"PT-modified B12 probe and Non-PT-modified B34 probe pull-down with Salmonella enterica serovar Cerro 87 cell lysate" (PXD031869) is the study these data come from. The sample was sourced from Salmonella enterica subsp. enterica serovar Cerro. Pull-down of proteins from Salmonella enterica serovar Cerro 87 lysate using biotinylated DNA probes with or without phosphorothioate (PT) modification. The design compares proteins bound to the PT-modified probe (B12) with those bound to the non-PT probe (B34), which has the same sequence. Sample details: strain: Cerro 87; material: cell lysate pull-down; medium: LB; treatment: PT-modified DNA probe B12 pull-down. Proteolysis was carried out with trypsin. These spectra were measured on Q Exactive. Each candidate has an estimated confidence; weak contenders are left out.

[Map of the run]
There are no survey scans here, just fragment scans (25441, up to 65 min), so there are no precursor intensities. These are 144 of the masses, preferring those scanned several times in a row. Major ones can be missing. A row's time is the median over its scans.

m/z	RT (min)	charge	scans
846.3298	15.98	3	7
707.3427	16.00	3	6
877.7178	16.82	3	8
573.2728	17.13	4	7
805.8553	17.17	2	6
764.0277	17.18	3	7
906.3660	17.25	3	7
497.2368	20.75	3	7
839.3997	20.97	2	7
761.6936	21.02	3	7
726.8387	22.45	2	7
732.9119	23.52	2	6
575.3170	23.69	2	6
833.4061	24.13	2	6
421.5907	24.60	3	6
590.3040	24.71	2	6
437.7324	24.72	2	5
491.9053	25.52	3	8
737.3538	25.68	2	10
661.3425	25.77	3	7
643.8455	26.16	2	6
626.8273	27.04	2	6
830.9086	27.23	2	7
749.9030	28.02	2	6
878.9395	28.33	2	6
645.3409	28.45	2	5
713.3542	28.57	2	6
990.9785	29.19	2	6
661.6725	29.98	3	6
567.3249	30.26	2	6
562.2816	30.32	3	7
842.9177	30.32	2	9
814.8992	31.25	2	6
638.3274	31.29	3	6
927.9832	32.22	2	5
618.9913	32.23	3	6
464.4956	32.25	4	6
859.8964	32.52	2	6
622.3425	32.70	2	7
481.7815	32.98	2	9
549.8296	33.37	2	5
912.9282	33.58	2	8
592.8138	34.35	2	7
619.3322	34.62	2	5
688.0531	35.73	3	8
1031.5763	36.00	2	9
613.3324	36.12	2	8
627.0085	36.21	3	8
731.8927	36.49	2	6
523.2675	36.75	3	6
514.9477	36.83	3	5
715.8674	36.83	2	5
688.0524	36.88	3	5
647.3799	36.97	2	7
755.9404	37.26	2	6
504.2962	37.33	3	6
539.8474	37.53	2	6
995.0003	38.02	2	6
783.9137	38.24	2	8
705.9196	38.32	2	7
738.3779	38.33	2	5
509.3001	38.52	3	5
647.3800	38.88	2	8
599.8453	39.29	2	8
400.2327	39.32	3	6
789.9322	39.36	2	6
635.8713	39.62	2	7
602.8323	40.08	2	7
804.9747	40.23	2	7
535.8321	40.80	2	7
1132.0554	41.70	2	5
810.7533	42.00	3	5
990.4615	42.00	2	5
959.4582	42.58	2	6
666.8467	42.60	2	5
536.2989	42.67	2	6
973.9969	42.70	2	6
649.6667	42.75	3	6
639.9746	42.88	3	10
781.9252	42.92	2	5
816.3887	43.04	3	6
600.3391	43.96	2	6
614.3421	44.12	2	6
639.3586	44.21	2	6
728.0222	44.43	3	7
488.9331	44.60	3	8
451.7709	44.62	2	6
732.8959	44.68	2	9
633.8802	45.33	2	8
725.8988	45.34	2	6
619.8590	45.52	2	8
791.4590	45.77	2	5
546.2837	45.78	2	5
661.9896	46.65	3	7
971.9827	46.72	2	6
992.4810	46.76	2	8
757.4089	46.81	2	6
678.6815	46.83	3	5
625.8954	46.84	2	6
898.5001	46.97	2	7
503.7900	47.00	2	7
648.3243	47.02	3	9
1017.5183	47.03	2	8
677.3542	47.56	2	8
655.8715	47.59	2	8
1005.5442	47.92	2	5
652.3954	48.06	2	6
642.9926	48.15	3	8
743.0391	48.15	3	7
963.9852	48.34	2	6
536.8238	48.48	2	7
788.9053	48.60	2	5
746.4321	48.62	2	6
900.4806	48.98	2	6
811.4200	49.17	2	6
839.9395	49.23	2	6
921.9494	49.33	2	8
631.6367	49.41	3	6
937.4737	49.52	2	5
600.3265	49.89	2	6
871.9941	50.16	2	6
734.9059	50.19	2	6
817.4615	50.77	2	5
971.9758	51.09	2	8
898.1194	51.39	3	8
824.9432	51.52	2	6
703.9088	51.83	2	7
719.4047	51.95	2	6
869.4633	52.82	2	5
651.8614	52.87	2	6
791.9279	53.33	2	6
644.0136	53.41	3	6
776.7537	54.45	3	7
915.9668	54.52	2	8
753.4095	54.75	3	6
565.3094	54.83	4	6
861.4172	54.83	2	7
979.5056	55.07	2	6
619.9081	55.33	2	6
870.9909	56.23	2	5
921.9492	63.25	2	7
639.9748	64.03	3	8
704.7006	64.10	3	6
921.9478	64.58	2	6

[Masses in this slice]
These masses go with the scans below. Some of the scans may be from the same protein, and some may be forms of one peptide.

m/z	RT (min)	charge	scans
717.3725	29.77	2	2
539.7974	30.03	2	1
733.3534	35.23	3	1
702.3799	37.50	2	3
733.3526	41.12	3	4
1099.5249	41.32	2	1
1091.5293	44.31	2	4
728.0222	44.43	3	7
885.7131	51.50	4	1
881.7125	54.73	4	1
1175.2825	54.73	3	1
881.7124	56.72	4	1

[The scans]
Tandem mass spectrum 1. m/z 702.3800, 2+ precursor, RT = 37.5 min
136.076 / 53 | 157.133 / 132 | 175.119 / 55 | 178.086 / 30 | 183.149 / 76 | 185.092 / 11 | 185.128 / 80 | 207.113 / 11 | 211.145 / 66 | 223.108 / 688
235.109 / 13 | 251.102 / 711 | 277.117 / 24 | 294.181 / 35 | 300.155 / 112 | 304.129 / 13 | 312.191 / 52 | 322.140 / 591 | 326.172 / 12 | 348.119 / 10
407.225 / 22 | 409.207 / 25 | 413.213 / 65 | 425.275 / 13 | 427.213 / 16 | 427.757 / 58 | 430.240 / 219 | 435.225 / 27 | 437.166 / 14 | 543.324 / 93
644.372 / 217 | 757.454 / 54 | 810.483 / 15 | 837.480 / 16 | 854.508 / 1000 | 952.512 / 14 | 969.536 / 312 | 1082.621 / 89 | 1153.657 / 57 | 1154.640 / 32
Match: SYAIDPITLPSAR
Reliability: secure
Source protein: DNA topoisomerase 4 subunit A (parC, A0A2T9QBA7)
Explained peaks:
136.076  Imm-Y
157.133  AI-CO internal
175.119  y1+
183.149  PI-CO internal
185.092  PS internal
185.128  AI internal
207.113  YA-CO internal
211.145  PI internal
223.108  a2+
235.109  YA internal
251.102  b2+
294.181  PIT-H2O internal
300.155  AID internal
304.129  b3-H2O+
312.191  PIT internal
322.140  b3+
326.172  IDP internal
413.213  y4-NH3+
425.275  PITL internal
427.757  y8++
430.240  y4+
435.225  b4+
543.324  y5+
644.372  y6+
757.454  y7+
837.480  y8-NH3+
854.508  y8+
952.512  y9-NH3+
969.536  y9+
1082.621  y10+
1153.657  y11+

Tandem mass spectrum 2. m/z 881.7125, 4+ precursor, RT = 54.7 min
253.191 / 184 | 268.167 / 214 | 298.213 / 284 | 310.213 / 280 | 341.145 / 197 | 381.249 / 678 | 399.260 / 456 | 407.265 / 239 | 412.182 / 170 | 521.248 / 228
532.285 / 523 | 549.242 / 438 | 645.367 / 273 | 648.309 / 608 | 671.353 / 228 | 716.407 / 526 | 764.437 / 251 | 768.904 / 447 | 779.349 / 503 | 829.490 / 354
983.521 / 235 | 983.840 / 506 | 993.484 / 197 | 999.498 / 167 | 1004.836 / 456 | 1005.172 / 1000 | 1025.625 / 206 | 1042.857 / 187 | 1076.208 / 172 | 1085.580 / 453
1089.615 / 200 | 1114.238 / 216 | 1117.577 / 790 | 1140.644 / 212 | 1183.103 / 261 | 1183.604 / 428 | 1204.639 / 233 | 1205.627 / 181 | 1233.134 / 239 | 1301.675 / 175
Match: ALITLPENAHVMPPLVIEDEHDM(+15.99)LLAITQAGR
Reliability: probable
Source protein: DNA topoisomerase 4 subunit A (parC, A0A2T9QBA7)
Explained peaks:
298.213  b3+
310.213  PLV internal
341.145  PEN internal
381.249  b4-H2O+
399.260  b4+
407.265  PPLV internal
412.182  PENA internal
532.285  y5+
549.242  PENAH internal
645.367  y6+
648.309  PENAHV internal
671.353  y12++
716.407  y7+
829.490  y8+
1004.836  y27+++
1005.172  y27+++ isotope
1076.208  y29+++
1085.580  y20-CH4SO++
1089.615  y10+
1117.577  y20++
1140.644  y11-CH4SO+
1183.103  y21++
1183.604  y21++ isotope
1204.639  y11+

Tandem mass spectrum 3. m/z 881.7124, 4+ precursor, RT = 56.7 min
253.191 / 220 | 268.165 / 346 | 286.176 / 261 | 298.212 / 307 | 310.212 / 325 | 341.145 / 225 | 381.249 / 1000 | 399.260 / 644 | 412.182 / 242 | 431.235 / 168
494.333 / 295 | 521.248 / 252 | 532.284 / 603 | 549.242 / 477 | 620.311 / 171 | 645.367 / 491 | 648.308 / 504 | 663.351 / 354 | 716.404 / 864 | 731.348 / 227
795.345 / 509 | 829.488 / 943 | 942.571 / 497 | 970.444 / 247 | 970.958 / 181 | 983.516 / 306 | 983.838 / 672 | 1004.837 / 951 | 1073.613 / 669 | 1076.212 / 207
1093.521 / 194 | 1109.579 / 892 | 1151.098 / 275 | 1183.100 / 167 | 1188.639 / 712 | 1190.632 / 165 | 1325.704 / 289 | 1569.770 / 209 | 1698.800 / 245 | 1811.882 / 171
Same precursor as scan 2, but 2 min later. A modification may sit on another residue here, which would move the fragments between the two sites. Shared peaks include scan 2's b4+, y5+, y6+, y7+, y8+, y21++, y27+++ and y29+++.
Match: ALITLPENAHVM(+15.99)PPLVIEDEHDMLLAITQAGR
Reliability: favoured
Not ruled out: ALITLPENSHVMPPLVIEDEHDMLLAITQAGR - outside chance
Source protein: DNA topoisomerase 4 subunit A (parC, A0A2T9QBA7), if the peptide is right
Explained peaks, assuming the first:
268.165  AIT-H2O internal
286.176  AIT internal
298.212  b3+
310.212  PLV internal
341.145  PEN internal
381.249  b4-H2O+
399.260  b4+
412.182  PENA internal
431.235  y4+
494.333  b5-H2O+
532.284  y5+
549.242  PENAH internal
645.367  y6+
648.308  PENAHV internal
663.351  y12++
716.404  y7+
829.488  y8+
942.571  y9+
1004.837  y27+++
1073.613  y10+
1076.212  y29+++
1109.579  y20++
1151.098  y21-CH4SO++
1183.100  y21++
1188.639  y11+
1325.704  y12+
1569.770  y14+
1698.800  y15+
1811.882  y16+

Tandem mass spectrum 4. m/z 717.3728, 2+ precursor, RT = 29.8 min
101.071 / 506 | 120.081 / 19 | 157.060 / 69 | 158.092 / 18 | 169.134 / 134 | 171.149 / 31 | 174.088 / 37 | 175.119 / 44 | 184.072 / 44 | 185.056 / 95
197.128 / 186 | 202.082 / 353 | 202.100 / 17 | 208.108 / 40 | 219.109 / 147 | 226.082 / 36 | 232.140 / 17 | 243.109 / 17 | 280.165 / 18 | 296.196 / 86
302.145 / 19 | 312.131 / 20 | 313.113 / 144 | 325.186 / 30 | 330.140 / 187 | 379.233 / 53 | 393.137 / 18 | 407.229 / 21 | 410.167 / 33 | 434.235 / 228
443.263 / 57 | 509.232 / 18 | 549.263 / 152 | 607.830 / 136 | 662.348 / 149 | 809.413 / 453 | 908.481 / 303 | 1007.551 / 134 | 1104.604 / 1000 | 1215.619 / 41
Match: SNQPVVFIDTTGR
Reliability: secure
Source protein: DNA topoisomerase 4 subunit A (parC, A0A2T9QBA7)
Explained peaks:
101.071  Imm-Q
120.081  Imm-F
158.092  y1-NH3+
169.134  PV-CO internal
174.088  a2+
175.119  y1+
184.072  b2-H2O+
185.056  b2-NH3+
197.128  PV internal
202.082  b2+
232.140  y2+
243.109  NQ internal
296.196  PVV internal
302.145  a3+
312.131  b3-H2O+
313.113  b3-NH3+
325.186  QPV internal
330.140  b3+
410.167  b4-NH3+
434.235  y4+
443.263  PVVF internal
509.232  b5-NH3+
549.263  y5+
607.830  y11-H2O++
662.348  y6+
809.413  y7+
908.481  y8+
1007.551  y9+
1104.604  y10+

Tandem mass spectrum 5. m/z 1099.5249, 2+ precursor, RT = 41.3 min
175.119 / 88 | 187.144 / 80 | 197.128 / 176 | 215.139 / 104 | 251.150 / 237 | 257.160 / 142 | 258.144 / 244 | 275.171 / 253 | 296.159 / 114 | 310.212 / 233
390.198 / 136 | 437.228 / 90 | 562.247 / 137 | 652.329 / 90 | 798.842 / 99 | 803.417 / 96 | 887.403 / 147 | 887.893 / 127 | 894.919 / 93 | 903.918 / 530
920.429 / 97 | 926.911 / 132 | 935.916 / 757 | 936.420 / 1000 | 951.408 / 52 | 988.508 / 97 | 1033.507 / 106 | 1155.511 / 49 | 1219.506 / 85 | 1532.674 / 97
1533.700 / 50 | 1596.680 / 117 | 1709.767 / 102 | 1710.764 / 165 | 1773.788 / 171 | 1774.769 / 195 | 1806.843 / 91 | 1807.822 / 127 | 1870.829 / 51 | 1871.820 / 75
Match: LTLPPGATVEHMLM(+15.99)EGDDQK
Reliability: probable
Not ruled out: LTLPPGATVEHM(+15.99)LMEGDDQK - outside chance
Source protein: DNA topoisomerase 4 subunit A (parC, A0A2T9QBA7)
Explained peaks, assuming the first:
187.144  a2+
197.128  b2-H2O+
215.139  b2+
257.160  y2-H2O+
258.144  y2-NH3+
275.171  y2+
310.212  b3-H2O+
390.198  y3+
562.247  y5+
903.918  y17-CH4SO++
926.911  y17-H2O++
935.916  y17++
936.420  y17++ isotope
951.408  y8+
1155.511  y10-CH4SO+
1219.506  y10+
1773.788  y16+
1806.843  y17-CH4SO+
1870.829  y17+
1871.820  y17+ isotope

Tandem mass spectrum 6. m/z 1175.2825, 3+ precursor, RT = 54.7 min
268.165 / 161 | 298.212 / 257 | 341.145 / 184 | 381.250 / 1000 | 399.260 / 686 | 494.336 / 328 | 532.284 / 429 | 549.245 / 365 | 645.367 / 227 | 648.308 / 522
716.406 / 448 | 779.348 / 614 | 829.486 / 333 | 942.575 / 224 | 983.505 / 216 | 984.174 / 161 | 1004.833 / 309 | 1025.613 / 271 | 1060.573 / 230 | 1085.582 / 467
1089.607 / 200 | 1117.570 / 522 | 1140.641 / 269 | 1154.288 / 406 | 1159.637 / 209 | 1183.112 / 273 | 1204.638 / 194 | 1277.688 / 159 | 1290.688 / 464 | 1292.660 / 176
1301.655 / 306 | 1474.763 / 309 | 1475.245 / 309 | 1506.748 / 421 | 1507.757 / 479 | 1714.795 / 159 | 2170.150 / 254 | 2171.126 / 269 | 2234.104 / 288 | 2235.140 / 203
Same neutral mass as scan 2, in a different charge state and at about the same time. The peaks in common include scan 2's y5+, y6+, y7+, y8+, y10+, y11+, y20++ and y21++.
Match: ALITLPENAHVMPPLVIEDEHDM(+15.99)LLAITQAGR
Reliability: probable
Source protein: DNA topoisomerase 4 subunit A (parC, A0A2T9QBA7)
Explained peaks:
298.212  b3+
341.145  PEN internal
381.250  b4-H2O+
399.260  b4+
494.336  b5-H2O+
532.284  y5+
549.245  PENAH internal
645.367  y6+
648.308  PENAHV internal
716.406  y7+
829.486  y8+
942.575  y9+
1025.613  y10-CH4SO+
1060.573  b10+
1085.582  y20-CH4SO++
1089.607  y10+
1117.570  y20++
1140.641  y11-CH4SO+
1159.637  b11+
1183.112  y21++
1204.638  y11+
1277.688  y12-CH4SO+
1290.688  b12+
1292.660  y23-NH3++
1506.748  y27++
1714.795  y15+
2170.150  y20-CH4SO+

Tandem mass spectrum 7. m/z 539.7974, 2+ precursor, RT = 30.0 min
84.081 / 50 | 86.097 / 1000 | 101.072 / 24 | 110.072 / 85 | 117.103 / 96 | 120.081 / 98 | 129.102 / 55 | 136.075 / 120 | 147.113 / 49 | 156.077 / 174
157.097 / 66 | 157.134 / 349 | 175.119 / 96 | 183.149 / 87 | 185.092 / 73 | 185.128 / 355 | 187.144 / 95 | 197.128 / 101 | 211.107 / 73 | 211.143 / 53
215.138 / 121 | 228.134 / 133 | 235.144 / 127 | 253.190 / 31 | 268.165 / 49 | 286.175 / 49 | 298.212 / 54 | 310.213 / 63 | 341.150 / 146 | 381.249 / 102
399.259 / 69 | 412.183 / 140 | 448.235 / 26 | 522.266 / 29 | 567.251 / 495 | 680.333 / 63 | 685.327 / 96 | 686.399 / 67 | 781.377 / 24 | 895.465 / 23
Match: ALITLPENAH
Reliability: secure
Source protein: DNA topoisomerase 4 subunit A (parC, A0A2T9QBA7)
Explained peaks:
86.097  Imm-L/I
110.072  Imm-H
156.077  y1+
157.134  a2+
183.149  LP-CO internal
185.128  b2+
187.144  IT-CO internal
197.128  IT-H2O internal
211.143  LP internal
215.138  IT internal
298.212  b3+
381.249  b4-H2O+
399.259  b4+
412.183  PENA internal
567.251  y5+
680.333  y6+
781.377  y7+

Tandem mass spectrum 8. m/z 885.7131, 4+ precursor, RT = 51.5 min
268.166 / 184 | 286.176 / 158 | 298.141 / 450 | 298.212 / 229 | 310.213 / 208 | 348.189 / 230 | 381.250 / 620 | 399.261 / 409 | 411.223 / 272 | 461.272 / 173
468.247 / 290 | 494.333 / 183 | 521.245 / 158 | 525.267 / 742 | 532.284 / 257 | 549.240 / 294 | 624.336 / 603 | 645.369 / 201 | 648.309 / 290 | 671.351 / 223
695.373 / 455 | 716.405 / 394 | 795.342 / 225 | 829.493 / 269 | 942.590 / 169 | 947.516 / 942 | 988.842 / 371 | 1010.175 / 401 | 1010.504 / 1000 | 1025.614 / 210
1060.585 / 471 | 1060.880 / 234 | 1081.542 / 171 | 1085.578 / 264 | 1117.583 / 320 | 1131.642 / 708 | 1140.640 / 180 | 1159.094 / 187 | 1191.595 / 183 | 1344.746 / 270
Match: ALITLPENAHVM(+15.99)PPLVIEDEHDM(+15.99)LLAITQAGR
Reliability: uncertain
Not ruled out: ALITLPENSHVMPPLVIEDEHDM(+15.99)LLAITQAGR - uncertain
Source protein: DNA topoisomerase 4 subunit A (parC, A0A2T9QBA7), if the peptide is right
Explained peaks, assuming the first:
268.166  AIT-H2O internal
286.176  AIT internal
298.212  b3+
310.213  PLV internal
381.250  b4-H2O+
399.261  b4+
494.333  b5-H2O+
532.284  y5+
549.240  PENAH internal
645.369  y6+
648.309  PENAHV internal
671.351  y12++
716.405  y7+
829.493  y8+
942.590  y9+
1010.175  y27+++
1010.504  y27+++ isotope
1025.614  y10-CH4SO+
1060.585  b10+
1081.542  y29+++
1085.578  y20-CH4SO++
1117.583  y20++
1140.640  y11-CH4SO+

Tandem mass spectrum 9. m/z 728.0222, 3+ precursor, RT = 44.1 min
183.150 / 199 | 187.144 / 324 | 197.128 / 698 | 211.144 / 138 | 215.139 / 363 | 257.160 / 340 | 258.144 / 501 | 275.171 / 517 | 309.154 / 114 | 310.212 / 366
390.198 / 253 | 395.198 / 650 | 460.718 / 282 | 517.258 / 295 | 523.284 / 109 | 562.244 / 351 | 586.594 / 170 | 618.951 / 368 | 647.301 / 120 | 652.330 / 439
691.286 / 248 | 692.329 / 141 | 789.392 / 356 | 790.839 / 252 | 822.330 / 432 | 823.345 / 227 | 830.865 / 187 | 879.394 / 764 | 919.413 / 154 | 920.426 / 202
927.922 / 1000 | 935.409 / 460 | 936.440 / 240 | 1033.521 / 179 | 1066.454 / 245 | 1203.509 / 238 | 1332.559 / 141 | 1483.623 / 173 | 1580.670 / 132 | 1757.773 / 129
Relative to scan 5, this peptide measures about 15.99 Da lighter. Recurring here: scan 5's b2+, y2+, y3+ and y5+. Moved by the same mass, divided by the ion's charge: scan 5's y8+ to 935.409, y10+ to 1203.509, y16+ to 1757.773, y17++ to 927.922.
Match: LTLPPGATVEHMLMEGDDQK
Reliability: secure
Source protein: DNA topoisomerase 4 subunit A (parC, A0A2T9QBA7)
Explained peaks:
183.150  LP-CO internal
187.144  a2+
197.128  b2-H2O+
211.144  LP internal
215.139  b2+
257.160  y2-H2O+
258.144  y2-NH3+
275.171  y2+
310.212  b3-H2O+
390.198  y3+
523.284  PPGATV internal
562.244  y5+
618.951  y17+++
691.286  y6+
822.330  y7+
830.865  y15++
879.394  y16++
919.413  y17-NH3++
927.922  y17++
935.409  y8+
1066.454  y9+
1203.509  y10+
1332.559  y11+
1757.773  y16+

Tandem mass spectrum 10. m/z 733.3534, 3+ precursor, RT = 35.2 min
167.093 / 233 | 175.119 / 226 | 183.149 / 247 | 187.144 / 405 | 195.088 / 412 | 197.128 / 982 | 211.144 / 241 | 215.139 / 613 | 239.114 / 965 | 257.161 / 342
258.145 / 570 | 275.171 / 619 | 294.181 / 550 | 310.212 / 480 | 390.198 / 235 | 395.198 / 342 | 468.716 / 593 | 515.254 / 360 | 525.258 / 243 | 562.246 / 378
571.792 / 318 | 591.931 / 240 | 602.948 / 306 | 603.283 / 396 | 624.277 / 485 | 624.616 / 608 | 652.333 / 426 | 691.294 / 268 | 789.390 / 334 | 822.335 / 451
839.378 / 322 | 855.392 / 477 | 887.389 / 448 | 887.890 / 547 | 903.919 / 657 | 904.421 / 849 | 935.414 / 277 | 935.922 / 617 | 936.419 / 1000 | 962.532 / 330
Same neutral mass as scan 5, in a different charge state, but 6 min earlier. A modification may sit on another residue here, which would move the fragments between the two sites. Recurring here: scan 5's b2+, y2+, y3+, y5+ and y17++.
Match: LTLPPGATVEHM(+15.99)LMEGDDQK
Reliability: probable
Source protein: DNA topoisomerase 4 subunit A (parC, A0A2T9QBA7)
Explained peaks:
187.144  a2+
197.128  b2-H2O+
215.139  b2+
257.161  y2-H2O+
258.145  y2-NH3+
275.171  y2+
310.212  b3-H2O+
390.198  y3+
562.246  y5+
624.277  y17+++
624.616  y17+++ isotope
691.294  y6+
822.335  y7+
855.392  y16-CH4SO++
887.389  y16++
887.890  y16++ isotope
903.919  y17-CH4SO++
904.421  y17-CH4SO++ isotope
935.414  y8+
935.922  y17++
936.419  y17++ isotope

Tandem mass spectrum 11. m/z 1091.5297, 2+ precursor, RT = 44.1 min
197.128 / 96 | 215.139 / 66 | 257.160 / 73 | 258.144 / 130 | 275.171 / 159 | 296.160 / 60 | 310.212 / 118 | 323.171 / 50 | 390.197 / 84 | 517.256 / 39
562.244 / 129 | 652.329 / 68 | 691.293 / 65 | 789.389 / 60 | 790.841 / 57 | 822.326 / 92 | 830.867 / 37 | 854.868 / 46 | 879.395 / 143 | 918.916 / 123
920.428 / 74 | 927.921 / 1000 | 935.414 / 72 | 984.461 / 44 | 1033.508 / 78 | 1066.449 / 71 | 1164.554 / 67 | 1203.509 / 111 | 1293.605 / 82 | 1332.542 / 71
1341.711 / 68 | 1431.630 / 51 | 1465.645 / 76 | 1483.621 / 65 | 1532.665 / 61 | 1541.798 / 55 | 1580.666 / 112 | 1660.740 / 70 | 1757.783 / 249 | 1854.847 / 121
Same neutral mass as scan 9, at another charge and at about the same time. Recurring here: scan 9's y8+, y9+, y10+, y11+, y15++, y16+, y16++ and y17++.
Match: LTLPPGATVEHMLMEGDDQK
Reliability: secure
Source protein: DNA topoisomerase 4 subunit A (parC, A0A2T9QBA7)
Explained peaks:
197.128  b2-H2O+
215.139  b2+
257.160  y2-H2O+
258.144  y2-NH3+
275.171  y2+
310.212  b3-H2O+
323.171  PPGA internal
390.197  y3+
562.244  y5+
691.293  y6+
822.326  y7+
830.867  y15++
879.395  y16++
918.916  y17-H2O++
927.921  y17++
935.414  y8+
984.461  y18++
1066.449  y9+
1203.509  y10+
1332.542  y11+
1431.630  y12+
1532.665  y13+
1660.740  y15+
1757.783  y16+
1854.847  y17+

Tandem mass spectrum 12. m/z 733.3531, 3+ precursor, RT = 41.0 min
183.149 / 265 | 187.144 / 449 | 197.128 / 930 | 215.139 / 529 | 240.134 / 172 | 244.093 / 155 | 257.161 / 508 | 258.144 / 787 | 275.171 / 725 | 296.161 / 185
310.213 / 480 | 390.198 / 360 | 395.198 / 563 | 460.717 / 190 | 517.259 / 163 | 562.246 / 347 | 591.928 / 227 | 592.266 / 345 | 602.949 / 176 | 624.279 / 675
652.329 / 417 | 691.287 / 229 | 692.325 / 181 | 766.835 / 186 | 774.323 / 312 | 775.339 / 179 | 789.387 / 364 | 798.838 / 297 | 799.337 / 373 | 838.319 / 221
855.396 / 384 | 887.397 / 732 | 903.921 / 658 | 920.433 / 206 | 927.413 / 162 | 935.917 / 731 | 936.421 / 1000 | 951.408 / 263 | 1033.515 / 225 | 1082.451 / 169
The same precursor as scan 10, but 6 min later. A modification may sit on another residue here, which would move the fragments between the two sites. Shared peaks include scan 10's b2+, y2+, y3+, y5+, y6+, y16++, y17++ and y17+++.
Match: LTLPPGATVEHMLM(+15.99)EGDDQK
Reliability: secure
Source protein: DNA topoisomerase 4 subunit A (parC, A0A2T9QBA7)
Explained peaks:
187.144  a2+
197.128  b2-H2O+
215.139  b2+
244.093  DQ internal
257.161  y2-H2O+
258.144  y2-NH3+
275.171  y2+
310.213  b3-H2O+
390.198  y3+
562.246  y5+
624.279  y17+++
691.287  y6+
774.323  y7-CH4SO+
838.319  y7+
855.396  y16-CH4SO++
887.397  y16++
903.921  y17-CH4SO++
927.413  y17-NH3++
935.917  y17++
936.421  y17++ isotope
951.408  y8+
1082.451  y9+

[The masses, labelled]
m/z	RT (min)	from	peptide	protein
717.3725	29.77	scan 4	SNQPVVFIDTTGR	parC
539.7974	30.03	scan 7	ALITLPENAH	parC
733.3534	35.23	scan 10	LTLPPGATVEHM(+15.99)LMEGDDQK	parC
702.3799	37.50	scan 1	SYAIDPITLPSAR	parC
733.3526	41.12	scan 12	LTLPPGATVEHMLM(+15.99)EGDDQK	parC
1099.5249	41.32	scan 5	LTLPPGATVEHMLM(+15.99)EGDDQK (site uncertain)	parC
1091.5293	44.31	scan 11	LTLPPGATVEHMLMEGDDQK	parC
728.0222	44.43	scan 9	LTLPPGATVEHMLMEGDDQK	parC
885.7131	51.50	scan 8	ALITLPENAHVM(+15.99)PPLVIEDEHDM(+15.99)LLAITQAGR (only a guess)	parC, if the peptide is right
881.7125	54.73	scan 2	ALITLPENAHVMPPLVIEDEHDM(+15.99)LLAITQAGR	parC
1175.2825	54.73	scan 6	ALITLPENAHVMPPLVIEDEHDM(+15.99)LLAITQAGR	parC
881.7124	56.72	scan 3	ALITLPENAHVM(+15.99)PPLVIEDEHDMLLAITQAGR (uncertain)	parC, if the peptide is right

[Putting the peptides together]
- Scans 1, 2, 4, 5, 6, 7, 9, 10, 11 and 12: 5 peptides of DNA topoisomerase 4 subunit A (parC, A0A2T9QBA7). These scans cover residues 539-564, 574-593 and 620-651 of its 752 residues. Scans 3 and 8 may belong here too.